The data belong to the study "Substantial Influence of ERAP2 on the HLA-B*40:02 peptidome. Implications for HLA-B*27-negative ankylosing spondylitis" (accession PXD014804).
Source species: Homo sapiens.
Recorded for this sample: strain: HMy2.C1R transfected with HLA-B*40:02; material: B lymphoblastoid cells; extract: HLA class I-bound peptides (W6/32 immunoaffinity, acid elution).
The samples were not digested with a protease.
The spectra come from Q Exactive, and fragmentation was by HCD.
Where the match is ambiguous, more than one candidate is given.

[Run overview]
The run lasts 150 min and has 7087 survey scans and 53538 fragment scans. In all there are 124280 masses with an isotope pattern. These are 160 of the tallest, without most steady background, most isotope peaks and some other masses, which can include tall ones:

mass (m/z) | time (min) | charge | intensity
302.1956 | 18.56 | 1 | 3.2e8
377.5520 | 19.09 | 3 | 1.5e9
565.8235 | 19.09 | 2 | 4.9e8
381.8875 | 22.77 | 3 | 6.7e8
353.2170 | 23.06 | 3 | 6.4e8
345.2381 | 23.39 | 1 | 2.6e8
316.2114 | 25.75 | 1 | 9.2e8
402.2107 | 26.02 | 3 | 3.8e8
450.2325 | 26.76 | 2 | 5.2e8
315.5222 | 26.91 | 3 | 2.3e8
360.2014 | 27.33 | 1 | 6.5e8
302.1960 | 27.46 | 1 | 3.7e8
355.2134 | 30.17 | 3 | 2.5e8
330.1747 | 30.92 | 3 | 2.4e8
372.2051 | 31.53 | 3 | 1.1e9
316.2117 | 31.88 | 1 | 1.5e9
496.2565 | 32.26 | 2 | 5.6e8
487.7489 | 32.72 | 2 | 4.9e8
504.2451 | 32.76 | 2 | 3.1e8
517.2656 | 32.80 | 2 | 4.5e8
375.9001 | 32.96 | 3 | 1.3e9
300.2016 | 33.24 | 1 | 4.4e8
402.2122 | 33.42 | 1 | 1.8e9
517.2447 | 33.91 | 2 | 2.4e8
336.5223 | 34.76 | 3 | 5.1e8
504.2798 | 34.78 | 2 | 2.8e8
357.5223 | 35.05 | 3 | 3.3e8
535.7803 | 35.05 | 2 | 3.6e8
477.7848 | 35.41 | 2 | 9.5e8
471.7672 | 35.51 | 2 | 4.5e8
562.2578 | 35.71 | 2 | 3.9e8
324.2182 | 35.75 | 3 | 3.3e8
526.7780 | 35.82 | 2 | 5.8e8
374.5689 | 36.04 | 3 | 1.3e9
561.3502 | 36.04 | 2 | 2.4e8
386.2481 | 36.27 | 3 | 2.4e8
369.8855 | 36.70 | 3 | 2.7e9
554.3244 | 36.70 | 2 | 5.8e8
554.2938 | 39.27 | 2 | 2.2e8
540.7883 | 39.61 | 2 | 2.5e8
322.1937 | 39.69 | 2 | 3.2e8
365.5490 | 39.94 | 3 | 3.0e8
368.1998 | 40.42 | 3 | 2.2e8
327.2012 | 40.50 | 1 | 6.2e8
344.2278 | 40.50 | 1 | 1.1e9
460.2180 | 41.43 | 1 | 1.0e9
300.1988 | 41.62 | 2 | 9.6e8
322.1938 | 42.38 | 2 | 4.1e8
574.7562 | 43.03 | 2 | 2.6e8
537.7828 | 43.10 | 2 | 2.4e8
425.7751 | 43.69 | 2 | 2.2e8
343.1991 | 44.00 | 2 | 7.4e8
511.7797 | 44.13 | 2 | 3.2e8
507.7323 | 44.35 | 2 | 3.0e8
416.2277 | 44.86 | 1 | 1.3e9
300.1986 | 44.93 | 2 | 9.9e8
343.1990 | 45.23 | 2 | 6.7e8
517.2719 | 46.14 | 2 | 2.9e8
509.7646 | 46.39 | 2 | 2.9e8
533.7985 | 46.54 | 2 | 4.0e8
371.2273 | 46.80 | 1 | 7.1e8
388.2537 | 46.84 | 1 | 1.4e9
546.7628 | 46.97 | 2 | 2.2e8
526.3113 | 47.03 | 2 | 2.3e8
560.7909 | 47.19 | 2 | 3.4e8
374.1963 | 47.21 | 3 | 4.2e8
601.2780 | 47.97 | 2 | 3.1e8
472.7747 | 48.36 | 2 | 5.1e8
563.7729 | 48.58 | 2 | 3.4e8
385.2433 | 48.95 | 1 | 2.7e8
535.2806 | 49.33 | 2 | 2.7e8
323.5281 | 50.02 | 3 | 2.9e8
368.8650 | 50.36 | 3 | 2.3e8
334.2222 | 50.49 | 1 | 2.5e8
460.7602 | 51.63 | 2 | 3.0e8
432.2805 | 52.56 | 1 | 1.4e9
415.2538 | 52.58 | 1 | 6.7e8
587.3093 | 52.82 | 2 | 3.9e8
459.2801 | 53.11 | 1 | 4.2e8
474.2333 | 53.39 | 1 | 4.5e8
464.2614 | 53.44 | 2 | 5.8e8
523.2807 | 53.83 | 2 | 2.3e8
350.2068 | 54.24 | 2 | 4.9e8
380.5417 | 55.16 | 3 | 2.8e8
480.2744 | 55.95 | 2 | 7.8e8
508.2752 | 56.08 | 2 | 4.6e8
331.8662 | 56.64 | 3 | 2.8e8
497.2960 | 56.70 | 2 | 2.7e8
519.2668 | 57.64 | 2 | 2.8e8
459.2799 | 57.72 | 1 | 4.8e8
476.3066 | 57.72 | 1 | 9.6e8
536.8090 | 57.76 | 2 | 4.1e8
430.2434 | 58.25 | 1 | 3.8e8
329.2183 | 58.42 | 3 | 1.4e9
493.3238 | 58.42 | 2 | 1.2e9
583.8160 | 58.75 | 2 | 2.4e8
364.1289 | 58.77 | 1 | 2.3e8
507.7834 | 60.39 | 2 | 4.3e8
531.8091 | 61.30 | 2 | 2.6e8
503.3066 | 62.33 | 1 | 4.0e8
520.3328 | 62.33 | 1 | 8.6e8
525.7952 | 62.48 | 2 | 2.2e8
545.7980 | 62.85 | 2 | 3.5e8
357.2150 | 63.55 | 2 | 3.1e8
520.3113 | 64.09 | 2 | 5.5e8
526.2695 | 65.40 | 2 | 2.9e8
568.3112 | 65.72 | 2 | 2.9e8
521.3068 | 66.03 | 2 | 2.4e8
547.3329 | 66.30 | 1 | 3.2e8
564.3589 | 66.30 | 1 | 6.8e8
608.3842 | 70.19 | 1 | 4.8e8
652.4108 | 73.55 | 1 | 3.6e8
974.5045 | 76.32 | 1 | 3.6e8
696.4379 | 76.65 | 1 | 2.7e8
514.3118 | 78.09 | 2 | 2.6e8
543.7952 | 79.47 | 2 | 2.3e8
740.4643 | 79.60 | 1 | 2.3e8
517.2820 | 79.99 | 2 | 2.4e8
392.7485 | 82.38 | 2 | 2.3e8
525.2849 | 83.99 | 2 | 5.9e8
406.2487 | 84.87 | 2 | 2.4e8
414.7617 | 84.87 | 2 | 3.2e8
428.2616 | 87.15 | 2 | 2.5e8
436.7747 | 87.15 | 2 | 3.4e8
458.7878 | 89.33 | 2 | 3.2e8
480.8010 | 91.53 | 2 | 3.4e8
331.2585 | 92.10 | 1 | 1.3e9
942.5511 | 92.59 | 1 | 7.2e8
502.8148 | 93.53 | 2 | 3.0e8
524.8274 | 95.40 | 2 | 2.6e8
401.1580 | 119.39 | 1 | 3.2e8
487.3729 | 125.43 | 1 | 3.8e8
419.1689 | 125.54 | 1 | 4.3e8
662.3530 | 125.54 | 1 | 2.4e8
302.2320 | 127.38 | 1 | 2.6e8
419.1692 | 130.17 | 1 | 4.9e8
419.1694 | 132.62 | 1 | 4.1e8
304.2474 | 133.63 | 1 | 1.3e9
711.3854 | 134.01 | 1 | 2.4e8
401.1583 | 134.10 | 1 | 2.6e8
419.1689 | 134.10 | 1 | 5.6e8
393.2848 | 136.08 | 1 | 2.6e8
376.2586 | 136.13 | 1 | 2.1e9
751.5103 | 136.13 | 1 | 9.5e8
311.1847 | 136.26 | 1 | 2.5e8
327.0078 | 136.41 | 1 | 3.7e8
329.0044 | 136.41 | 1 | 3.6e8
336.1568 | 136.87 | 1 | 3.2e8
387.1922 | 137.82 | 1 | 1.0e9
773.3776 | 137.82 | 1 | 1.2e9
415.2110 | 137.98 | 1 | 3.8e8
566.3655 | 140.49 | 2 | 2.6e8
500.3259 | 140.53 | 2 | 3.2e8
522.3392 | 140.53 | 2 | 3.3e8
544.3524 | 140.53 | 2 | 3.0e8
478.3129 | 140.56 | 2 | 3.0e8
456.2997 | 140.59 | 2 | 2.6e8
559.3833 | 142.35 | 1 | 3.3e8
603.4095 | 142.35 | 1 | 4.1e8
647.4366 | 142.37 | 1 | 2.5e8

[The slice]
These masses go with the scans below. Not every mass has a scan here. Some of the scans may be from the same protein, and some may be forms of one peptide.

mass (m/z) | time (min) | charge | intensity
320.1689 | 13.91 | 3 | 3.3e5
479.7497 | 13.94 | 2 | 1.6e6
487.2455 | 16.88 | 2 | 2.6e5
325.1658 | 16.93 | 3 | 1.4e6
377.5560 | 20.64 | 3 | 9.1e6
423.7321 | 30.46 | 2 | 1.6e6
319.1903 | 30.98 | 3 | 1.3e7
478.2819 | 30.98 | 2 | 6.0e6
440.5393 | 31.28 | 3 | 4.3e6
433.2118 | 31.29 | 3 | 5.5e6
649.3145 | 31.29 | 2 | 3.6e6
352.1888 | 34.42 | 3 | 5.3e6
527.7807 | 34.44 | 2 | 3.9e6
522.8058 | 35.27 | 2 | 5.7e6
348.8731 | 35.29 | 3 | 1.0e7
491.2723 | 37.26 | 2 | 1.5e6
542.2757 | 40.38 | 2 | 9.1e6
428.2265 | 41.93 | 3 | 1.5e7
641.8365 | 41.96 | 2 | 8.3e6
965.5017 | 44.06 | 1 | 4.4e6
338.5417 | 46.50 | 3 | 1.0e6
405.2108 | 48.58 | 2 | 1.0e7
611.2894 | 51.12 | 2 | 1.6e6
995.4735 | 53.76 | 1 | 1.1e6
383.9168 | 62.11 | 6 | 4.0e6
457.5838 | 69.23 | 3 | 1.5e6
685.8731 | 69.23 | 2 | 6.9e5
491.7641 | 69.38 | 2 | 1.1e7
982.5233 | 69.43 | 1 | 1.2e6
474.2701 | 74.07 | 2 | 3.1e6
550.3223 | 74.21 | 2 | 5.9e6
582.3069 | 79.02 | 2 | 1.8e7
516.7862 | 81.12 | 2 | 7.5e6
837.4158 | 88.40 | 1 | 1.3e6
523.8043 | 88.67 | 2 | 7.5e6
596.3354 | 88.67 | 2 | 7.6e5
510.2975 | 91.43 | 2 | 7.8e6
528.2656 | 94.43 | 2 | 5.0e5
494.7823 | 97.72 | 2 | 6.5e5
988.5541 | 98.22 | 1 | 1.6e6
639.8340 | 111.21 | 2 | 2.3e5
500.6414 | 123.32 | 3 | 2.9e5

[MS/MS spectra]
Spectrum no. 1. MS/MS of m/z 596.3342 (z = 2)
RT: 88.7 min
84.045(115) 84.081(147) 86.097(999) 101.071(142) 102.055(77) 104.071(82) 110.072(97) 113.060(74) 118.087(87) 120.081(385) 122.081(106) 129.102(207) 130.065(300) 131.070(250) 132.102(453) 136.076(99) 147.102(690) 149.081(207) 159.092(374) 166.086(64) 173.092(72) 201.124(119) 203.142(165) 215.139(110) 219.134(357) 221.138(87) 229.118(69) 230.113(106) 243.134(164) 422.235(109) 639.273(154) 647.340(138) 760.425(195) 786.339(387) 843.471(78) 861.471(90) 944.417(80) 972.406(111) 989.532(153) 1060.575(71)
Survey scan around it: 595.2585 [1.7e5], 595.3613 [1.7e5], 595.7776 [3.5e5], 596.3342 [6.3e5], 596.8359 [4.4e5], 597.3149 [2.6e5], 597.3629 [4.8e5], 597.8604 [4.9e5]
Likeliest peptide: KELEFLTQAL - 0.99
Fragment assignments:
- 84.045: immonium E-H2O
- 84.081: immonium K-NH3
- 86.097: immonium L/I
- 101.071: immonium Q
- 102.055: immonium E
- 120.081: immonium F
- 132.102: y1
- 422.235: b7-H2O 2+
- 647.340: b5
- 760.425: b6
- 861.471: b7
- 989.532: b8
- 1060.575: b9

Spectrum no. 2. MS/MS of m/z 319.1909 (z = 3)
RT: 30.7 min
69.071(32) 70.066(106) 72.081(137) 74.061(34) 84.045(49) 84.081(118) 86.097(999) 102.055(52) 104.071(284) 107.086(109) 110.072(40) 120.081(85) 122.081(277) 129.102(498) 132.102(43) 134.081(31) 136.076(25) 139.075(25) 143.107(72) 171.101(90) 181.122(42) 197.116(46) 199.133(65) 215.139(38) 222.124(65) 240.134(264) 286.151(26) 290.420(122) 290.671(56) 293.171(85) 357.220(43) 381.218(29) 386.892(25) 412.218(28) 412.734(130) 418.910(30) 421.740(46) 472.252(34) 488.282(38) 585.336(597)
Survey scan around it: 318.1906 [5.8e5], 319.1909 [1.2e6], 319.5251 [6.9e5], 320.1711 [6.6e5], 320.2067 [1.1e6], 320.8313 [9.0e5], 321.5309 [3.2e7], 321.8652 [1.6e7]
Likeliest peptide: LEKPAREL - 0.99
Fragment assignments:
- 70.066: immonium P
- 84.045: immonium E-H2O
- 84.081: immonium K-NH3
- 86.097: immonium L/I
- 102.055: immonium E
- 132.102: y1
- 215.139: a2
- 286.151: int. RE
- 293.171: y5 2+
- 357.220: y6 2+
- 412.734: b7 2+
- 421.740: y7 2+
- 488.282: y4
- 585.336: y5

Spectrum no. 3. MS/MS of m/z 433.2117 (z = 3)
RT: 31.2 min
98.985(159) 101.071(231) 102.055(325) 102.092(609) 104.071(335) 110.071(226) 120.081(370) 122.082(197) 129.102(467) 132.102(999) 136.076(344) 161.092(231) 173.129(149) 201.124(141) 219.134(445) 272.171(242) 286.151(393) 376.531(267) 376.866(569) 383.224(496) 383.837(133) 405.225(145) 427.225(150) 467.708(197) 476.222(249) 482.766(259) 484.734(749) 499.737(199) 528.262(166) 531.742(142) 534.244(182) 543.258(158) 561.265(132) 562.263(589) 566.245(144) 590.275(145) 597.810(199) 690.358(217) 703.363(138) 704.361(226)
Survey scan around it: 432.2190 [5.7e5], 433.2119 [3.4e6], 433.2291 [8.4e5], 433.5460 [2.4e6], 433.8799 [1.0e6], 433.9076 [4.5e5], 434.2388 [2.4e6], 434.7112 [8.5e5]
Likeliest peptide: REFEKM[Oxidation]NQSL - 0.99
Fragment assignments:
- 101.071: immonium Q
- 102.055: immonium E
- 120.081: immonium F
- 132.102: y1
- 201.124: y2-H2O
- 219.134: y2
- 286.151: b2
- 405.225: a3
- 467.708: b7-NH3 2+
- 476.222: b7 2+
- 531.742: b8-NH3 2+
- 562.263: b4
- 690.358: b5

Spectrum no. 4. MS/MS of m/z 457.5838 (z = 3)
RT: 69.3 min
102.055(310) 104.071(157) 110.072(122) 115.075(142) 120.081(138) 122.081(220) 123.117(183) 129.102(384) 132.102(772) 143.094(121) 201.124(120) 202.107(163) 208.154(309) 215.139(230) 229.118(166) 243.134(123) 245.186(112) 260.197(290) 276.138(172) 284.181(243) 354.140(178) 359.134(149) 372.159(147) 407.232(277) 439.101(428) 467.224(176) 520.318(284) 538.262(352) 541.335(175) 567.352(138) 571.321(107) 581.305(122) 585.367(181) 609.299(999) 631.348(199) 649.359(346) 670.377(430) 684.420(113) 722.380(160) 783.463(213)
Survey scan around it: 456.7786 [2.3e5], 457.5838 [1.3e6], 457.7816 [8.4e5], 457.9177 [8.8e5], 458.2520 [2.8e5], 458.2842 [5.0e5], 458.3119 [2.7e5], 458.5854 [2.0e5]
Likeliest peptide: SEHLAAIEIM[Oxidation]KL - 0.99
Fragment assignments:
- 102.055: immonium E
- 110.072: immonium H
- 132.102: y1
- 215.139: int. IE-CO
- 243.134: int. IE
- 260.197: y2
- 276.138: int. M[Oxidation]K
- 354.140: b3
- 407.232: y3
- 467.224: b4
- 520.318: y4
- 538.262: b5
- 581.305: a6
- 609.299: b6
- 631.348: y5-H2O
- 649.359: y5
- 722.380: b7

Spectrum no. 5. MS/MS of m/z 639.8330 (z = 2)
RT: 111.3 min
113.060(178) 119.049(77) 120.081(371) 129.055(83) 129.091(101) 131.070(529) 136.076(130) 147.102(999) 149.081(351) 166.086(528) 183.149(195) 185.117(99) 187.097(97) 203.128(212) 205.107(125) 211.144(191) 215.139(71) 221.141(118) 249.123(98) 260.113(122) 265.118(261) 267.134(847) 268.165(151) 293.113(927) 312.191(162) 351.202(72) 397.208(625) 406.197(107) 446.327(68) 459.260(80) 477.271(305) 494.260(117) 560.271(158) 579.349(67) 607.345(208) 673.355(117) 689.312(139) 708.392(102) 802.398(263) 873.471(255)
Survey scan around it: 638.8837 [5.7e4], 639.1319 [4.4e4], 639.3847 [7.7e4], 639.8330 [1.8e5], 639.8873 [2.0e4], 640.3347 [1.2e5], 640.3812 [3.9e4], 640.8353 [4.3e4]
Likeliest peptide: YEIPGLEPITF - 0.99
Fragment assignments:
- 120.081: immonium F
- 136.076: immonium Y
- 166.086: y1
- 183.149: int. IP-CO
- 211.144: int. IP
- 215.139: int. IT
- 249.123: y2-H2O
- 265.118: a2
- 267.134: y2
- 268.165: int. IPG
- 293.113: b2
- 312.191: int. PIT
- 397.208: int. EIPG
- 406.197: b3
- 459.260: y4-H2O
- 477.271: y4
- 494.260: int. PGLEP
- 560.271: b5
- 607.345: int. PGLEPI
- 673.355: b6
- 802.398: b7
- 873.471: y8

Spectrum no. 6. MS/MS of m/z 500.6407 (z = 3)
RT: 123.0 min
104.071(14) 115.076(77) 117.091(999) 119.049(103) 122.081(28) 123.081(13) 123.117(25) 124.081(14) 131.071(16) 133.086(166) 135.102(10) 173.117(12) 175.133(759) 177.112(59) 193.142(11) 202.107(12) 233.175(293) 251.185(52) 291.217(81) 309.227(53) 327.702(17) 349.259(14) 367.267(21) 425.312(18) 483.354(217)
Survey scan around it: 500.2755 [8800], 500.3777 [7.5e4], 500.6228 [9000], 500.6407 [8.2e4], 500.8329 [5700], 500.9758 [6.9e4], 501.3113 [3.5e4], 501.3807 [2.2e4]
Likeliest peptide: unassigned

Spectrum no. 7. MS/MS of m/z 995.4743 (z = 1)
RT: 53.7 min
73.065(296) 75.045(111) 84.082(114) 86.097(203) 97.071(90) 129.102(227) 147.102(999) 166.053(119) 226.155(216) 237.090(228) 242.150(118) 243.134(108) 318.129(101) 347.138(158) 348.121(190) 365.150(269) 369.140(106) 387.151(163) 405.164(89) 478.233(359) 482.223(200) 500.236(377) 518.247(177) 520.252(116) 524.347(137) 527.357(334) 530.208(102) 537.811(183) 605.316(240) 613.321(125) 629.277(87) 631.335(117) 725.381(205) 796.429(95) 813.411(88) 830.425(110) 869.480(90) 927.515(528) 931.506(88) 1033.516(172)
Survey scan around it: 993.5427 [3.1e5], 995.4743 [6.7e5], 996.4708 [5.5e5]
Likeliest peptide: SETSILQAM[Oxidation] - 0.99
Fragment assignments:
- 86.097: immonium L/I
- 166.053: y1
- 237.090: y2
- 318.129: b3
- 347.138: y3-H2O
- 365.150: y3
- 387.151: b4-H2O
- 405.164: b4
- 478.233: y4
- 500.236: b5-H2O
- 518.247: b5
- 613.321: b6-H2O
- 631.335: b6
- 830.425: b8

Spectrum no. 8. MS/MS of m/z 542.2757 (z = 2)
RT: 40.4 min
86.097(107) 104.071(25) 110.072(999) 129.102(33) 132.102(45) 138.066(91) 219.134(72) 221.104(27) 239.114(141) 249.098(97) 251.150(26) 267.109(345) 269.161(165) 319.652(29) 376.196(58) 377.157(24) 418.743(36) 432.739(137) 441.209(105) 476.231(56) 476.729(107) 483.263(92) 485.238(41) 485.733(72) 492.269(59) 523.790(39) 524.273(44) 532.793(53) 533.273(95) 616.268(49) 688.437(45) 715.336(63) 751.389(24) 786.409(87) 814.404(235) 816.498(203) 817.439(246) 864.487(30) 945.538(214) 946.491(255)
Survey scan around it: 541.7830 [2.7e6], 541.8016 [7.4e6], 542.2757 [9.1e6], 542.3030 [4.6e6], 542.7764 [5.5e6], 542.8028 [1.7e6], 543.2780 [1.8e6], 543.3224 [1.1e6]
Likeliest peptide: HESERLEAL - 0.99
Fragment assignments:
- 86.097: immonium L/I
- 110.072: immonium H
- 132.102: y1
- 239.114: a2
- 249.098: b2-H2O
- 267.109: b2
- 441.209: b7 2+
- 476.729: b8 2+
- 533.273: p-H2O 2+
- 817.439: y7
- 946.491: y8

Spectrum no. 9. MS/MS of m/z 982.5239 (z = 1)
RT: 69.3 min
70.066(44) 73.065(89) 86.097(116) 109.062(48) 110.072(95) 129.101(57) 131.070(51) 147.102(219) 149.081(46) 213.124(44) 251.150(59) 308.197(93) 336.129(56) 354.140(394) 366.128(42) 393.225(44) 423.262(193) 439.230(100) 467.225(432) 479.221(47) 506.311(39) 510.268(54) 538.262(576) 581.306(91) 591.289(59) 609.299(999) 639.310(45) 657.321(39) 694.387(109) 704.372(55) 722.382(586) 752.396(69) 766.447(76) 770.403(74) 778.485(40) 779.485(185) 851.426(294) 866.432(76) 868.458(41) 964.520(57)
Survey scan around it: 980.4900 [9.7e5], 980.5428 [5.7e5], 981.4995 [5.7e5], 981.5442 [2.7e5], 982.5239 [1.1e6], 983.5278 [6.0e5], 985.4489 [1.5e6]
Compared with scan 4, this peptide measures about 388.21 Da lighter. The peaks in common include that scan's b3, b4, b5, b6 and b7.
Likeliest peptide: SEHLAAIEI - 0.99
Fragment assignments:
- 86.097: immonium L/I
- 110.072: immonium H
- 251.150: int. HL
- 354.140: b3
- 393.225: int. HLAA
- 439.230: a4
- 467.225: b4
- 510.268: a5
- 538.262: b5
- 581.306: a6
- 591.289: b6-H2O
- 609.299: b6
- 694.387: a7
- 704.372: b7-H2O
- 722.382: b7
- 766.447: y7
- 851.426: b8

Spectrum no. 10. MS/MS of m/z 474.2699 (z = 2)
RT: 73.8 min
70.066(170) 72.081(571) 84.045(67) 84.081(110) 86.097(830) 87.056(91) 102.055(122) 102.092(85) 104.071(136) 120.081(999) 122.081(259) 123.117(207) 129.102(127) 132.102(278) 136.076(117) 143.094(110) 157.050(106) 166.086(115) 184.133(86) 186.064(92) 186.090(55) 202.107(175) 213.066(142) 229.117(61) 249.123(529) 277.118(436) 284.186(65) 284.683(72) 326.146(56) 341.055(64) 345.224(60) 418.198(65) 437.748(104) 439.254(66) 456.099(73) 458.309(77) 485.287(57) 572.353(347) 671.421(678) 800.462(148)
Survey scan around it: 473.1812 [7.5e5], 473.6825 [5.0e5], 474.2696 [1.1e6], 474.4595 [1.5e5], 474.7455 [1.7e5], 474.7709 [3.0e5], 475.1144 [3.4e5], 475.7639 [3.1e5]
Likeliest peptide: FEVNLRAV - 0.99
Fragment assignments:
- 72.081: immonium V
- 84.045: immonium E-H2O
- 86.097: immonium L/I
- 87.056: immonium N
- 102.055: immonium E
- 120.081: immonium F
- 229.117: int. EV
- 249.123: a2
- 277.118: b2
- 345.224: y3
- 458.309: y4
- 572.353: y5
- 671.421: y6
- 800.462: y7

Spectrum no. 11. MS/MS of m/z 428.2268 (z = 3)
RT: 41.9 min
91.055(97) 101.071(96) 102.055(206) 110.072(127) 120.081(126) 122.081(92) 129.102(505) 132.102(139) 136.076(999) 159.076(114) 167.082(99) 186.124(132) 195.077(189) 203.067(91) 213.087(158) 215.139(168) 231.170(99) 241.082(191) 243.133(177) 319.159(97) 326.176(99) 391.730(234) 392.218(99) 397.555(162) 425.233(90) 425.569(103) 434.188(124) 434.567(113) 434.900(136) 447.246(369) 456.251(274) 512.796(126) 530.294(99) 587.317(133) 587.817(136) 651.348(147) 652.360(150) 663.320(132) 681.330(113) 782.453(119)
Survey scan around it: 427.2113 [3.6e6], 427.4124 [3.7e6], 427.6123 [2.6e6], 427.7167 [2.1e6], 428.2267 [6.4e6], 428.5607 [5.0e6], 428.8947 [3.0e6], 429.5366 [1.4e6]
Likeliest peptide: EEIEATKNHVL - 0.99
Fragment assignments:
- 102.055: a1
- 110.072: immonium H
- 132.102: y1
- 231.170: y2
- 241.082: b2-H2O
- 391.730: y7 2+
- 447.246: y8-H2O 2+
- 456.251: y8 2+
- 512.796: y9 2+
- 782.453: y7

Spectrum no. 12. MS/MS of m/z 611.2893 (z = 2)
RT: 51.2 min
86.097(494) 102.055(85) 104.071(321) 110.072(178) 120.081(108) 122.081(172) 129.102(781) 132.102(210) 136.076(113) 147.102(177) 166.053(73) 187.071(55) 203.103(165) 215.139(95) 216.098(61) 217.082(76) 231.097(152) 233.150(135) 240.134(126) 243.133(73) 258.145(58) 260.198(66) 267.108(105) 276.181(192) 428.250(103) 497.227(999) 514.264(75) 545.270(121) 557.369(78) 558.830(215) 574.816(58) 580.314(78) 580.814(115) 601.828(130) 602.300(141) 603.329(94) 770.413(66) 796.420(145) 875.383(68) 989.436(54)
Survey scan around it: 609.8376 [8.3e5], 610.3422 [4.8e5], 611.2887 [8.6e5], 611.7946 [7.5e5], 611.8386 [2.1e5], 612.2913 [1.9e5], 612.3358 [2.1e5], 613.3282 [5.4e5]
Likeliest peptide: TEKWNTDNTL - 0.99
Fragment assignments:
- 86.097: immonium L/I
- 102.055: immonium E
- 132.102: y1
- 203.103: a2
- 215.139: y2-H2O
- 231.097: b2
- 233.150: y2
- 545.270: b4
- 875.383: b7
- 989.436: b8

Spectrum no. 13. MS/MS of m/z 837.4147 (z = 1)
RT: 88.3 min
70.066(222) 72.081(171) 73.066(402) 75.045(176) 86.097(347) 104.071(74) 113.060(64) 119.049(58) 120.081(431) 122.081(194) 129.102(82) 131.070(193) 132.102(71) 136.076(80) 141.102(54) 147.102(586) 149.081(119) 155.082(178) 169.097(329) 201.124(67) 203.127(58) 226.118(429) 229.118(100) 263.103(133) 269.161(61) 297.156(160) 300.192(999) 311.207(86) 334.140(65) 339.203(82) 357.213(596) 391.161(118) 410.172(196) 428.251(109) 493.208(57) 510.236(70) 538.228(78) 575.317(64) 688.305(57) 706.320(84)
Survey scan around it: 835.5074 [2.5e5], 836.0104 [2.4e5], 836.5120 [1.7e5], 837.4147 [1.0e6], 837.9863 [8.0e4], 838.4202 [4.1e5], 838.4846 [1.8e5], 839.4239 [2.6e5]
Likeliest peptide: FDFAGPAI - 0.99
Fragment assignments:
- 70.066: immonium P
- 86.097: immonium L/I
- 120.081: immonium F
- 132.102: y1
- 141.102: int. PA-CO
- 155.082: int. GP
- 169.097: int. PA
- 226.118: int. AGP
- 263.103: b2
- 297.156: int. AGPA
- 300.192: y3
- 334.140: int. DFA
- 339.203: y4-H2O
- 357.213: y4
- 391.161: int. DFAG
- 410.172: b3
- 428.251: y5
- 510.236: a5
- 538.228: b5
- 575.317: y6
- 688.305: b7-H2O
- 706.320: b7

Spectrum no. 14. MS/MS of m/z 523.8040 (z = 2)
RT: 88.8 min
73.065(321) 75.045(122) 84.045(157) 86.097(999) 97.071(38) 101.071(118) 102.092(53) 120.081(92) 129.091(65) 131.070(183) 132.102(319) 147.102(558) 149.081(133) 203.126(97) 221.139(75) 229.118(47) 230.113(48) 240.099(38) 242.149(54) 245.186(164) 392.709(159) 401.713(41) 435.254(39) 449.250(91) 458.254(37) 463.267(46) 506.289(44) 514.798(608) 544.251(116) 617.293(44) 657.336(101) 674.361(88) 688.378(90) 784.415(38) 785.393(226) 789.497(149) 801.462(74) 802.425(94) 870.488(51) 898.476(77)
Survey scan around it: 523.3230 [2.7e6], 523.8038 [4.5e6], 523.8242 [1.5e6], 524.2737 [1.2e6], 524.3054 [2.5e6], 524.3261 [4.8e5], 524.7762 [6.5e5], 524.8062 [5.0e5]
Likeliest peptide: QEFRIQLL - 0.99
Fragment assignments:
- 84.045: immonium E-H2O
- 86.097: immonium L/I
- 101.071: a1
- 120.081: immonium F
- 132.102: y1
- 230.113: a2
- 240.099: b2-H2O
- 242.149: int. IQ
- 245.186: y2
- 392.709: b6-H2O 2+
- 401.713: b6 2+
- 449.250: b7-H2O 2+
- 458.254: b7 2+
- 514.798: p-H2O 2+
- 544.251: b4-NH3
- 657.336: b5-NH3
- 674.361: b5
- 784.415: b6-H2O
- 785.393: b6-NH3
- 789.497: y6
- 802.425: b6
- 898.476: b7-NH3

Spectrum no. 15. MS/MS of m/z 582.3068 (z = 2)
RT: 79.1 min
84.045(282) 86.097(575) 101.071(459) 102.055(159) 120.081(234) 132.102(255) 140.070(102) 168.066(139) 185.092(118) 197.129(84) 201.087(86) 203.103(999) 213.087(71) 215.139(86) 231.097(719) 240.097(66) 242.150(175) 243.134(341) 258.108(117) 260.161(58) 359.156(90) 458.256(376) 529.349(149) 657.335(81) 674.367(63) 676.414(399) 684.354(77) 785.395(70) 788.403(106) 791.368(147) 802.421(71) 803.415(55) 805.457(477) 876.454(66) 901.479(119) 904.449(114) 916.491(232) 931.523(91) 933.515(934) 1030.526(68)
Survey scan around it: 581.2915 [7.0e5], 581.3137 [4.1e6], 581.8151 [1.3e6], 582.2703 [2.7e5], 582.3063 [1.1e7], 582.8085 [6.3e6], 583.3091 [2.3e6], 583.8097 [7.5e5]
Likeliest peptide: TEQEFRIQL - 0.99
Fragment assignments:
- 84.045: immonium E-H2O
- 86.097: immonium L/I
- 101.071: immonium Q
- 102.055: immonium E
- 120.081: immonium F
- 132.102: y1
- 203.103: a2
- 213.087: b2-H2O
- 231.097: b2
- 240.097: int. EQ-H2O
- 242.150: y2-H2O
- 243.134: y2-NH3
- 258.108: int. EQ
- 260.161: y2
- 359.156: b3
- 458.256: y7-H2O 2+
- 529.349: y4
- 676.414: y5
- 791.368: b6
- 805.457: y6
- 876.454: a7
- 904.449: b7
- 916.491: y7-NH3
- 933.515: y7

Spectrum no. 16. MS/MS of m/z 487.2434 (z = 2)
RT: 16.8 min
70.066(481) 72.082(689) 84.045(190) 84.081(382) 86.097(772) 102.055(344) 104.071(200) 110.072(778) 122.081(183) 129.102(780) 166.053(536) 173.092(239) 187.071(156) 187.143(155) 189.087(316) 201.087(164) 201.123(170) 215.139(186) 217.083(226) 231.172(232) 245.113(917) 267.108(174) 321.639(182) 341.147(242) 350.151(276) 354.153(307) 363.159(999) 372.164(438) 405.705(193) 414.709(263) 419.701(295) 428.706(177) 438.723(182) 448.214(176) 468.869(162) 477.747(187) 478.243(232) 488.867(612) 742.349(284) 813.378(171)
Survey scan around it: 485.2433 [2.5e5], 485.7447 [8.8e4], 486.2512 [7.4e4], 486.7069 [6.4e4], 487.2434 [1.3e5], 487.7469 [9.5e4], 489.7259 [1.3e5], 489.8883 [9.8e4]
Likeliest peptide: HEHHTTIV - 0.55
Fragment assignments:
- 72.082: immonium V
- 84.045: immonium E-H2O
- 86.097: immonium L/I
- 102.055: immonium E
- 110.072: immonium H
- 231.172: y2
- 267.108: b2
- 321.639: b5 2+
- 363.159: b6-H2O 2+
- 372.164: b6 2+
- 419.701: b7-H2O 2+
- 428.706: b7 2+
- 478.243: p-H2O 2+

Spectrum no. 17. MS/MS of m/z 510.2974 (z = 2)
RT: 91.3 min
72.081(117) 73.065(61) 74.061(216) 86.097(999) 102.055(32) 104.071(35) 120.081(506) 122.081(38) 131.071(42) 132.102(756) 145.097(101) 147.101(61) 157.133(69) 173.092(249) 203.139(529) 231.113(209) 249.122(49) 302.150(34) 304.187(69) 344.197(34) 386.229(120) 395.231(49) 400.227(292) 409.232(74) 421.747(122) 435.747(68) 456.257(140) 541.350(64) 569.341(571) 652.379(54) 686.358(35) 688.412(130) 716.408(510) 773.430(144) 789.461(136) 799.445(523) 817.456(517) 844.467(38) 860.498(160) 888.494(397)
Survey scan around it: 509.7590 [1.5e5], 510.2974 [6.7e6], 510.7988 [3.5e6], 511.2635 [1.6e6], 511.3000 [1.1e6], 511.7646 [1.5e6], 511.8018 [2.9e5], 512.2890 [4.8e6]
Likeliest peptide: REGLLFTAL - 0.99
Fragment assignments:
- 74.061: immonium T
- 86.097: immonium L/I
- 102.055: immonium E
- 120.081: immonium F
- 132.102: y1
- 145.097: int. TA-CO
- 173.092: int. TA
- 203.139: y2
- 231.113: int. FT-H2O
- 249.122: int. FT
- 304.187: y3
- 400.227: b7-H2O 2+
- 409.232: b7 2+
- 435.747: b8-H2O 2+
- 456.257: b4
- 569.341: b5
- 688.412: a6
- 716.408: b6
- 789.461: a7
- 799.445: b7-H2O
- 817.456: b7
- 860.498: a8
- 888.494: b8

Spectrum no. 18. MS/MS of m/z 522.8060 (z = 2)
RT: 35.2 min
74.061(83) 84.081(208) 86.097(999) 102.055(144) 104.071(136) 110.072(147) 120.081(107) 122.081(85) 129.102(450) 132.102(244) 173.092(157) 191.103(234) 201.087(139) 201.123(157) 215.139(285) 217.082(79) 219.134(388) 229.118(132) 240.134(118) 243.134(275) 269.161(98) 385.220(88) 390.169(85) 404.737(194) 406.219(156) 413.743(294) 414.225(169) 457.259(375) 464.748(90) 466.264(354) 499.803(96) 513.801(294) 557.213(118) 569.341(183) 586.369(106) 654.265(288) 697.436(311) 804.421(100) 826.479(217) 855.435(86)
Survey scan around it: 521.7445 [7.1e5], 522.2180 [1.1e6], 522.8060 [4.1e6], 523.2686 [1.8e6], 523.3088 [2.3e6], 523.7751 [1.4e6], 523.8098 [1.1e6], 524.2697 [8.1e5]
Likeliest peptide: VERIAKESL - 0.99
Fragment assignments:
- 84.081: immonium K-NH3
- 86.097: immonium L/I
- 102.055: immonium E
- 132.102: y1
- 201.123: a2
- 217.082: int. ES
- 219.134: y2
- 229.118: b2
- 385.220: b3
- 404.737: b7-H2O 2+
- 413.743: b7 2+
- 457.259: b8 2+
- 513.801: p-H2O 2+
- 569.341: b5
- 697.436: b6
- 826.479: b7

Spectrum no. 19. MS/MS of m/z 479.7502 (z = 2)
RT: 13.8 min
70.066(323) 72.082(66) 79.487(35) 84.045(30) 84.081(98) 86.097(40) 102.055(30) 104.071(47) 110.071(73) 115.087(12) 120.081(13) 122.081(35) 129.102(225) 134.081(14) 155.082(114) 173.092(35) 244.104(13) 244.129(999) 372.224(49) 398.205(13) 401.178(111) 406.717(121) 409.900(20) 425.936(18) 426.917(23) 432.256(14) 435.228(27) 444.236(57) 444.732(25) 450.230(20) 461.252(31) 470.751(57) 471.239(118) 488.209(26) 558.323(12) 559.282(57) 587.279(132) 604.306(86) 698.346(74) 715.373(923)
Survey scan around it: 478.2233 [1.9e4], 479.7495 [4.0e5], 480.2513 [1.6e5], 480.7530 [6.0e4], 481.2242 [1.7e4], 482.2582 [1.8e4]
Likeliest peptide: REDSVKPGA - 0.99
Fragment assignments:
- 70.066: immonium P
- 72.082: immonium V
- 84.045: immonium E-H2O
- 84.081: immonium K-NH3
- 102.055: immonium E
- 155.082: int. PG
- 244.129: y3
- 372.224: y4
- 398.205: b7-NH3 2+
- 401.178: b3
- 406.717: b7 2+
- 435.228: b8 2+
- 471.239: p-NH3 2+
- 488.209: b4
- 558.323: y6
- 559.282: a5
- 587.279: b5
- 698.346: b6-NH3
- 715.373: b6

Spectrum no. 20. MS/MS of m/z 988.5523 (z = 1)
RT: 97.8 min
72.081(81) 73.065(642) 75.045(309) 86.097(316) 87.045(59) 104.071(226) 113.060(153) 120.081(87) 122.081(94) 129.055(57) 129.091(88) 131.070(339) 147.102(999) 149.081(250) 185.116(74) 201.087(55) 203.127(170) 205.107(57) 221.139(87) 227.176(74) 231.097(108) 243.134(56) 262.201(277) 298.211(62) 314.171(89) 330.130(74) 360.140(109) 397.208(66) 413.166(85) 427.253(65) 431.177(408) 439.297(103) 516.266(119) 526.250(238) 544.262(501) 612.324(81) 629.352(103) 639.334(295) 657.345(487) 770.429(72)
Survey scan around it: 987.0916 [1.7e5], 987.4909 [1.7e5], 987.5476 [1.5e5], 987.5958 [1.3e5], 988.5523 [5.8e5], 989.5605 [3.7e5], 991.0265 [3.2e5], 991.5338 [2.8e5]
Likeliest peptide: TEEAILISL - 0.99
Fragment assignments:
- 86.097: immonium L/I
- 231.097: b2
- 298.211: int. AIL
- 314.171: int. EAI
- 330.130: int. EEA
- 360.140: b3
- 413.166: b4-H2O
- 427.253: int. EAIL
- 431.177: b4
- 516.266: a5
- 526.250: b5-H2O
- 544.262: b5
- 629.352: a6
- 639.334: b6-H2O
- 657.345: b6
- 770.429: b7

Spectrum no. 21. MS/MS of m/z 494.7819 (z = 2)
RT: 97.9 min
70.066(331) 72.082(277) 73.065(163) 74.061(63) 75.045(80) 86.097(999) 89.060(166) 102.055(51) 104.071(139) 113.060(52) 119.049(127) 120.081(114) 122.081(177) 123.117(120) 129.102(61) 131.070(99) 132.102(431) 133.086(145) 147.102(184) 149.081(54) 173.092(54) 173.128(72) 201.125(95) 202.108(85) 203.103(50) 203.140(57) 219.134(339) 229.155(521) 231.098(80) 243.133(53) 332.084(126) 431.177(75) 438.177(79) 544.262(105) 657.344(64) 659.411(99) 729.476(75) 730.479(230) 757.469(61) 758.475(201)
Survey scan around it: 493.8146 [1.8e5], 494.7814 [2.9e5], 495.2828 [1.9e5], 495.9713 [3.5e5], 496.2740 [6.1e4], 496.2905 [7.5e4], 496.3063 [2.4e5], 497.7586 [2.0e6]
The same neutral mass as scan 20, at another charge and at about the same time. The peaks in common include scan 20's b2, b4, b5 and b6.
Likeliest peptide: TEEAILISL - 0.99
Fragment assignments:
- 74.061: a1
- 86.097: immonium L/I
- 102.055: immonium E
- 132.102: y1
- 201.125: y2-H2O
- 203.103: a2
- 219.134: y2
- 231.098: b2
- 431.177: b4
- 544.262: b5
- 657.344: b6

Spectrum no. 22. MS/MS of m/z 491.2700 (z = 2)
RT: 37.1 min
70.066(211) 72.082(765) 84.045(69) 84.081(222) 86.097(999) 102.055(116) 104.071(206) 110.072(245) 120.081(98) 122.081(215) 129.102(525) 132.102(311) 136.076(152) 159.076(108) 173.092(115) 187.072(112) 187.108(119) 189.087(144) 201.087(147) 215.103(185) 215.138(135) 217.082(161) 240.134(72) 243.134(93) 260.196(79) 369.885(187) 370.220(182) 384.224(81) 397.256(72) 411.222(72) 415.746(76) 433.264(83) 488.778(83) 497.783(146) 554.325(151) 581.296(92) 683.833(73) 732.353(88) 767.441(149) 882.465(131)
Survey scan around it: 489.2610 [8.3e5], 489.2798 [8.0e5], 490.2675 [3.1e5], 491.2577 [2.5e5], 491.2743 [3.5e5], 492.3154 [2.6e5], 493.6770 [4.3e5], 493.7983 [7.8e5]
Likeliest peptide: VDAEAVHKL - 0.99
Fragment assignments:
- 72.082: immonium V
- 84.045: immonium E-H2O
- 84.081: immonium K-NH3
- 86.097: immonium L/I
- 102.055: immonium E
- 110.072: immonium H
- 132.102: y1
- 159.076: int. DA-CO
- 173.092: int. AE-CO
- 187.072: int. DA
- 187.108: a2
- 201.087: int. AE
- 215.103: b2
- 260.196: y2
- 384.224: y7 2+
- 397.256: y3
- 767.441: y7
- 882.465: y8

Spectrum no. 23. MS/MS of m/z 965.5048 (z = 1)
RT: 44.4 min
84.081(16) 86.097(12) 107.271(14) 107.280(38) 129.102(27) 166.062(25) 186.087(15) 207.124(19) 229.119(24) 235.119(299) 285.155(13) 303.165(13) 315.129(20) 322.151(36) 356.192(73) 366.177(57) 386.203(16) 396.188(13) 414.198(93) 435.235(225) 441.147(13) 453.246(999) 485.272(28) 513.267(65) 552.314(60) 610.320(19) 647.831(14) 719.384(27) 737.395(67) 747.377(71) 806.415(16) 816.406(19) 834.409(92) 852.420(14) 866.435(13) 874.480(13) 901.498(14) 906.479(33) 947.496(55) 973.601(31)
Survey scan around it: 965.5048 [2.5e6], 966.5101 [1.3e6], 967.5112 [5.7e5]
Likeliest peptide: VEGQVPHSL - 0.99
Fragment assignments:
- 86.097: immonium L/I
- 186.087: int. GQ
- 207.124: int. PH-CO
- 229.119: b2
- 235.119: int. PH
- 285.155: int. GQV
- 315.129: int. EGQ
- 322.151: int. PHS
- 356.192: y3
- 386.203: a4
- 396.188: b4-H2O
- 414.198: b4
- 435.235: y4-H2O
- 453.246: y4
- 485.272: a5
- 513.267: b5
- 552.314: y5
- 610.320: b6
- 719.384: y7-H2O
- 737.395: y7
- 747.377: b7
- 806.415: a8
- 816.406: b8-H2O
- 834.409: b8
- 866.435: y8
- 947.496: p-H2O

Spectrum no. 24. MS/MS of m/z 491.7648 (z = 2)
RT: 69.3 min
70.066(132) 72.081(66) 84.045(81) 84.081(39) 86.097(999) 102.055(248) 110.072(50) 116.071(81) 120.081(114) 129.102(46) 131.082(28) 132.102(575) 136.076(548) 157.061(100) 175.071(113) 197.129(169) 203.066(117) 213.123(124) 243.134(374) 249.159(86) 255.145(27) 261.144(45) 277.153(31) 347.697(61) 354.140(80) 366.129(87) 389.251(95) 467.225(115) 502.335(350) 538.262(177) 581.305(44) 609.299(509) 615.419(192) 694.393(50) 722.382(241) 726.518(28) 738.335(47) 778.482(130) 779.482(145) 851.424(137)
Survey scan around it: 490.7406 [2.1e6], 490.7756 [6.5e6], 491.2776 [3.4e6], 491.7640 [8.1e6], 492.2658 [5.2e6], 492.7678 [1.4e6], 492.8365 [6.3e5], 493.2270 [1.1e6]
Same neutral mass as scan 9, in a different charge state and at about the same time. Recurring here: scan 9's b3, b4, b5, b6, b7 and b8.
Likeliest peptide: SEHLAAIEI - 0.99
Fragment assignments:
- 84.045: immonium E-H2O
- 86.097: immonium L/I
- 102.055: immonium E
- 110.072: immonium H
- 132.102: y1
- 243.134: y2-H2O
- 261.144: y2
- 354.140: b3
- 467.225: b4
- 538.262: b5
- 581.305: a6
- 609.299: b6
- 722.382: b7
- 851.424: b8

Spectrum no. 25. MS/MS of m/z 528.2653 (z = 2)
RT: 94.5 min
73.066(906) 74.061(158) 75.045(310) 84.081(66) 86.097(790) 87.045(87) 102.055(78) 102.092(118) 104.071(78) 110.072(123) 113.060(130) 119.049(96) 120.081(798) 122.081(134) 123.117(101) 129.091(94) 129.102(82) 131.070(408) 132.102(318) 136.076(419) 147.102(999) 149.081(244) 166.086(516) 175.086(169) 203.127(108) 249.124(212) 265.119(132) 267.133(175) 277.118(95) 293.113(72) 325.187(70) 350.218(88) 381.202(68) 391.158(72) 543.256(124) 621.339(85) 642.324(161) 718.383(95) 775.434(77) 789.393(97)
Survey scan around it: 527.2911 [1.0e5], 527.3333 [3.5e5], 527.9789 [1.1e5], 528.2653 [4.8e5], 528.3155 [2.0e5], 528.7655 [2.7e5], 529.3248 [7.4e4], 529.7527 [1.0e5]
Likeliest peptide: YELHVFTF - 0.99
Fragment assignments:
- 74.061: immonium T
- 86.097: immonium L/I
- 102.055: immonium E
- 110.072: immonium H
- 120.081: immonium F
- 136.076: immonium Y
- 166.086: y1
- 249.124: y2-H2O
- 265.119: a2
- 267.133: y2
- 293.113: b2
- 350.218: int. LHV
- 543.256: b4
- 642.324: b5
- 789.393: b6

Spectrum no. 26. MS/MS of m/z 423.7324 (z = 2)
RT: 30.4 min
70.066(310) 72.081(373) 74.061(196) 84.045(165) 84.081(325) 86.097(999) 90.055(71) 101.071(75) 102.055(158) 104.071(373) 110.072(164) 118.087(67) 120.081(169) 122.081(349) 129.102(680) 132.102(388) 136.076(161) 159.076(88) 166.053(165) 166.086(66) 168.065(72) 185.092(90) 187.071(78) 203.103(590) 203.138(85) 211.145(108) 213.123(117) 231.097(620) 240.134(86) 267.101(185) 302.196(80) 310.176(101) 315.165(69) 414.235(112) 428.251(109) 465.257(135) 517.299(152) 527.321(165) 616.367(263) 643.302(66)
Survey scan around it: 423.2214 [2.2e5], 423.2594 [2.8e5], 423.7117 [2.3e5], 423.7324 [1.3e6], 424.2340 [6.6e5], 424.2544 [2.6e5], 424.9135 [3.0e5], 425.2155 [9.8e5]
Likeliest peptide: TEVGEKIA - 0.70; or TEVSKVPS - 0.25
Fragment assignments (best match):
- 72.081: immonium V
- 74.061: a1
- 84.045: immonium E-H2O
- 84.081: immonium K-NH3
- 86.097: immonium L/I
- 90.055: y1
- 102.055: immonium E
- 203.103: a2
- 203.138: y2
- 231.097: b2
- 315.165: int. GEK
- 414.235: int. VGEK
- 428.251: int. GEKI
- 517.299: y5
- 616.367: y6

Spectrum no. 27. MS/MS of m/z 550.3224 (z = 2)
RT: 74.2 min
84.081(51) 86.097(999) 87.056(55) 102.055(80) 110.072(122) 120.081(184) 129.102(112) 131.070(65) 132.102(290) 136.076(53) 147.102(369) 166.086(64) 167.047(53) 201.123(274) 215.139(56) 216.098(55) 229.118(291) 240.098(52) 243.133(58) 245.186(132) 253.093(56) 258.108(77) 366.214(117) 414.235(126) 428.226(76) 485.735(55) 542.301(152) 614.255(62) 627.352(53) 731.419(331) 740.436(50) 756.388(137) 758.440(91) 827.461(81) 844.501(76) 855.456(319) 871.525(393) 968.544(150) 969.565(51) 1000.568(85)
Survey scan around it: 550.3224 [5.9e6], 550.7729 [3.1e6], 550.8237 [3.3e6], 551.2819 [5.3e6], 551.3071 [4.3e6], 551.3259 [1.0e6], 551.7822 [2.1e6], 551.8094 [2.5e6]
Likeliest peptide: VEIEREVLL - 0.98
Fragment assignments:
- 86.097: immonium L/I
- 102.055: immonium E
- 132.102: y1
- 201.123: a2
- 215.139: int. EI-CO
- 229.118: b2
- 243.133: int. EI
- 245.186: y2
- 627.352: b5
- 740.436: y6-H2O
- 756.388: b6
- 758.440: y6
- 827.461: a7
- 855.456: b7
- 871.525: y7
- 968.544: b8
- 1000.568: y8

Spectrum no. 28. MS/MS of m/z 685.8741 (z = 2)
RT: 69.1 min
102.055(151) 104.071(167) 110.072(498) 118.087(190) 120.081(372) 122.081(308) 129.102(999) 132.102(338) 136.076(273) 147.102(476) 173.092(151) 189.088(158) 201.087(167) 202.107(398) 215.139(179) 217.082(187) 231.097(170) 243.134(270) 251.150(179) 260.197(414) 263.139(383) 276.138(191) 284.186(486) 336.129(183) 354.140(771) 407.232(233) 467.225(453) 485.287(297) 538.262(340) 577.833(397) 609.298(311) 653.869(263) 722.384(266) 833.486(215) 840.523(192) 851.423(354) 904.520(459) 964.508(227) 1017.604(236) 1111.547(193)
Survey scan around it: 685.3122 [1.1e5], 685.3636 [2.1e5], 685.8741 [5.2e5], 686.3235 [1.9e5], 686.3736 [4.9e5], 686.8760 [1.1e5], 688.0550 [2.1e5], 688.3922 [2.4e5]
Same neutral mass as scan 4, at another charge and at about the same time. Shared peaks include that scan's b3, b4, b5, b6, b7, y1, y2 and y3.
Likeliest peptide: SEHLAAIEIM[Oxidation]KL - 0.99
Fragment assignments:
- 102.055: immonium E
- 110.072: immonium H
- 132.102: y1
- 189.088: a2
- 215.139: int. IE-CO
- 217.082: b2
- 243.134: int. IE
- 251.150: int. HL
- 260.197: y2
- 276.138: int. M[Oxidation]K
- 336.129: b3-H2O
- 354.140: b3
- 407.232: y3
- 467.225: b4
- 538.262: b5
- 577.833: y10 2+
- 609.298: b6
- 653.869: p-CH4SO 2+
- 722.384: b7
- 833.486: y7
- 840.523: y8-CH4SO
- 851.423: b8
- 904.520: y8
- 964.508: b9
- 1017.604: y9
- 1111.547: b10

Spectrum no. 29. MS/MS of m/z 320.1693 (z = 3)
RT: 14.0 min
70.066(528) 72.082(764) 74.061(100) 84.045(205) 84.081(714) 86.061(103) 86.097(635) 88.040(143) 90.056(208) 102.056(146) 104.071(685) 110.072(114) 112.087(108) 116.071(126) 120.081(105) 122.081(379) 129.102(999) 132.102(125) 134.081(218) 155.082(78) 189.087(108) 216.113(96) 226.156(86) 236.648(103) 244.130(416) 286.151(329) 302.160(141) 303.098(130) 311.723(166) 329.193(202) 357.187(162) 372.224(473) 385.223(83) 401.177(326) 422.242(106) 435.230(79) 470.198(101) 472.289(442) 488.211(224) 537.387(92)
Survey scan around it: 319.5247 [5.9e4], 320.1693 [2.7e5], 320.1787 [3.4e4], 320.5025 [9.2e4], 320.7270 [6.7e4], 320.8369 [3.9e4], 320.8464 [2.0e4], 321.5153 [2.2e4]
The same neutral mass as scan 19, in a different charge state and at about the same time. The peaks in common include scan 19's b3, b4, b8 2+, y3 and y4.
Likeliest peptide: REDSVKPGA - 0.99
Fragment assignments:
- 70.066: immonium P
- 72.082: immonium V
- 84.045: immonium E-H2O
- 84.081: immonium K-NH3
- 88.040: immonium D
- 90.056: y1
- 102.056: immonium E
- 112.087: immonium R-NH3
- 244.130: y3
- 286.151: b2
- 372.224: y4
- 401.177: b3
- 435.230: b8 2+
- 470.198: b4-H2O
- 488.211: b4

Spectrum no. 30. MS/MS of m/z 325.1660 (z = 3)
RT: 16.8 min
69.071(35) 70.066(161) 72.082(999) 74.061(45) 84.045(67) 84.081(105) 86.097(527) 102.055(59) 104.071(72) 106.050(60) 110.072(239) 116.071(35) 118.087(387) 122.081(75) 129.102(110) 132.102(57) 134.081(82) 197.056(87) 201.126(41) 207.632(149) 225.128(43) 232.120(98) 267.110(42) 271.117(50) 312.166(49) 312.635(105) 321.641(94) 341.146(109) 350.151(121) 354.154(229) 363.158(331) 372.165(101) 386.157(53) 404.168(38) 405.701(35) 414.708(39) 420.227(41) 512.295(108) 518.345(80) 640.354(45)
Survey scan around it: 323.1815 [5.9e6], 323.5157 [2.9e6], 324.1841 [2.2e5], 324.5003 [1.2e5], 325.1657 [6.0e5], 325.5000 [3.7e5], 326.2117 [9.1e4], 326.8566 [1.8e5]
Likeliest peptide: HEHHTTIV - 0.99
Fragment assignments:
- 72.082: immonium V
- 74.061: immonium T
- 84.045: immonium E-H2O
- 86.097: immonium L/I
- 102.055: immonium E
- 110.072: immonium H
- 118.087: y1
- 267.110: b2
- 271.117: b4 2+
- 312.635: b5-H2O 2+
- 321.641: b5 2+
- 363.158: b6-H2O 2+
- 372.165: b6 2+
- 386.157: b3-H2O
- 404.168: b3

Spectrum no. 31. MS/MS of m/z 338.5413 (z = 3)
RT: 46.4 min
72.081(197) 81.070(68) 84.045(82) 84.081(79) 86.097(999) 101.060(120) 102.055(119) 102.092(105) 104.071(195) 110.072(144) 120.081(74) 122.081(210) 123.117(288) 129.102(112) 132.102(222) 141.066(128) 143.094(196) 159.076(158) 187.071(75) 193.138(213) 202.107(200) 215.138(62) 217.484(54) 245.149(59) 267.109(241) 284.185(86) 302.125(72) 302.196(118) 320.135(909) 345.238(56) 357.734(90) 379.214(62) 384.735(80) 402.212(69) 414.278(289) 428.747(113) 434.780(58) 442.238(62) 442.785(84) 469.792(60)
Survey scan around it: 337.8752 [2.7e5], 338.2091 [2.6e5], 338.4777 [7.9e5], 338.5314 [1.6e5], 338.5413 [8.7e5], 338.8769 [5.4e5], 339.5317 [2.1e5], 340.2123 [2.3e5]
Likeliest peptide: GELQRKIGL - 0.90
Fragment assignments:
- 84.045: immonium E-H2O
- 84.081: immonium K-NH3
- 86.097: immonium L/I
- 102.055: immonium E
- 132.102: y1
- 159.076: a2
- 187.071: b2
- 357.734: y6 2+
- 414.278: y7 2+
- 469.792: y8-H2O 2+

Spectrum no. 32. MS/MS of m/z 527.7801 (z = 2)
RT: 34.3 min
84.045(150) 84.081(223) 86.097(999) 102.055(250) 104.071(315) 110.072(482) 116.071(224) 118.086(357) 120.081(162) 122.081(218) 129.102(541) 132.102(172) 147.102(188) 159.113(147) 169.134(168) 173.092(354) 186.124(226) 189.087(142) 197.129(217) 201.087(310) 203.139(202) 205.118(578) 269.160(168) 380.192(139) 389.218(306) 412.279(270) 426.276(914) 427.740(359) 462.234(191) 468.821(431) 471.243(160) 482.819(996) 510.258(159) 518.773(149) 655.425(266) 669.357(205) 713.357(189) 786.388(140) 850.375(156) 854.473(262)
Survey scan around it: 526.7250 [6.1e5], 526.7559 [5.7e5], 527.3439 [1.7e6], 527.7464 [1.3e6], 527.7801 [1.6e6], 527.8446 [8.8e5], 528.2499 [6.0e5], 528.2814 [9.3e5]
Likeliest peptide: AEGKELGTHL - 0.90
Fragment assignments:
- 84.045: immonium E-H2O
- 84.081: immonium K-NH3
- 86.097: immonium L/I
- 102.055: immonium E
- 110.072: immonium H
- 132.102: y1
- 173.092: a2
- 201.087: b2
- 269.160: y2
- 427.740: y8 2+
- 462.234: b9 2+
- 518.773: p-H2O 2+
- 669.357: y6
- 854.473: y8

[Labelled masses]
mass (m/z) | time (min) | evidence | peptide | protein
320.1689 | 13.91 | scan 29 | REDSVKPGA | HNRNPA3
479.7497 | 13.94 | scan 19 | REDSVKPGA | HNRNPA3
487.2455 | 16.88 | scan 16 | HEHHTTIV (uncertain) | CLK3, if the peptide is right
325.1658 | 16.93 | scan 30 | HEHHTTIV | CLK3
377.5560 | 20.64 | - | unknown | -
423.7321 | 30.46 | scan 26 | TEVGEKIA (uncertain) | EIF2S3 (or a close relative), if the peptide is right
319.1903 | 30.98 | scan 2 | LEKPAREL | CTDP1
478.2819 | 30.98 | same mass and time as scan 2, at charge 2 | LEKPAREL | CTDP1
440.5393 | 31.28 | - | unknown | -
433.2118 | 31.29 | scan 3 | REFEKM[Oxidation]NQSL | MSH6
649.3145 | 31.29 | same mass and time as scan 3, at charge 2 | REFEKM[Oxidation]NQSL | MSH6
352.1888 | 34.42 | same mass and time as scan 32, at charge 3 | AEGKELGTHL | ARHGAP31
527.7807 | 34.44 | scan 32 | AEGKELGTHL | ARHGAP31
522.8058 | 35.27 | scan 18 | VERIAKESL | CLASP1
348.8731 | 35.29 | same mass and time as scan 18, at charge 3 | VERIAKESL | CLASP1
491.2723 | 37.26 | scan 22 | VDAEAVHKL | MSH6
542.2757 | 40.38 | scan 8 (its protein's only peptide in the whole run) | HESERLEAL | COPS4 (rests on one peptide)
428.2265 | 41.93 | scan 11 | EEIEATKNHVL | MRPL37
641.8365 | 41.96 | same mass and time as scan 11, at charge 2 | EEIEATKNHVL | MRPL37
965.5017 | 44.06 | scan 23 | VEGQVPHSL | FBXO7
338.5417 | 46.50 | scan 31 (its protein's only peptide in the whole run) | GELQRKIGL | C2CD5 (rests on one peptide)
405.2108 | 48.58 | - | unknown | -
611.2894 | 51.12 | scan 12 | TEKWNTDNTL | VDAC2 (or a close relative)
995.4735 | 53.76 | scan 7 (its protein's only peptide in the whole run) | SETSILQAM[Oxidation] | LARP1B (rests on one peptide)
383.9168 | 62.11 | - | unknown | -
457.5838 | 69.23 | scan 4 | SEHLAAIEIM[Oxidation]KL | EIF2S3 (or a close relative)
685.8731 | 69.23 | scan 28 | SEHLAAIEIM[Oxidation]KL | EIF2S3 (or a close relative)
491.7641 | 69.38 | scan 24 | SEHLAAIEI | EIF2S3 (or a close relative)
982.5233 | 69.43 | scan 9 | SEHLAAIEI | EIF2S3 (or a close relative)
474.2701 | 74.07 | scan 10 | FEVNLRAV | DCXR
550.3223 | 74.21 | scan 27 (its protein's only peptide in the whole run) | VEIEREVLL | MMADHC (rests on one peptide)
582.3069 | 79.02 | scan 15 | TEQEFRIQL | EIF3L
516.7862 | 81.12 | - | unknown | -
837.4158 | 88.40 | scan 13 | FDFAGPAI | VDAC2
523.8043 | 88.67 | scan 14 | QEFRIQLL | EIF3L
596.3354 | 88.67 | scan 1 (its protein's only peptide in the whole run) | KELEFLTQAL | TEDC2 (rests on one peptide)
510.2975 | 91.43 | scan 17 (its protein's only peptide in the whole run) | REGLLFTAL | S1PR4 (rests on one peptide)
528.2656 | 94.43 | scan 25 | YELHVFTF | CTDP1
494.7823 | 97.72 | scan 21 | TEEAILISL | SPOUT1
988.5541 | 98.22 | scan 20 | TEEAILISL | SPOUT1
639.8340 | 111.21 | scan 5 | YEIPGLEPITF | MRPL37
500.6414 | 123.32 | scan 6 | unknown | -

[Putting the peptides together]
- Scans 2 and 25: 2 peptides of RNA polymerase II subunit A C-terminal domain phosphatase (CTDP1, Q9Y5B0). These scans cover residues 240-247 and 377-384 of its 961 residues.
- Scans 3 and 22: 2 peptides of DNA mismatch repair protein Msh6 (MSH6, P52701). These scans cover residues 1321-1330 and 1345-1353 of its 1360 residues.
- Scans 4, 9, 24 and 28: 2 peptides of Eukaryotic translation initiation factor 2 subunit 3 (EIF2S3, P41091). These scans cover residues 171-182 of its 472 residues. Each could also come from a close relative. Scan 26 may belong here too.
- Scans 5 and 11: 2 peptides of Large ribosomal subunit protein mL37 (MRPL37, Q9BZE1). These scans cover residues 50-60 and 243-253 of its 423 residues.
- Scans 12 and 13: 2 peptides of Non-selective voltage-gated ion channel VDAC2 (VDAC2, P45880). These scans cover residues 83-92 and 142-149 of its 294 residues. 1 of the peptides could also come from a close relative.
- Scans 14 and 15: 2 peptides of Eukaryotic translation initiation factor 3 subunit L (EIF3L, Q9Y262). These scans cover residues 482-491 of its 564 residues.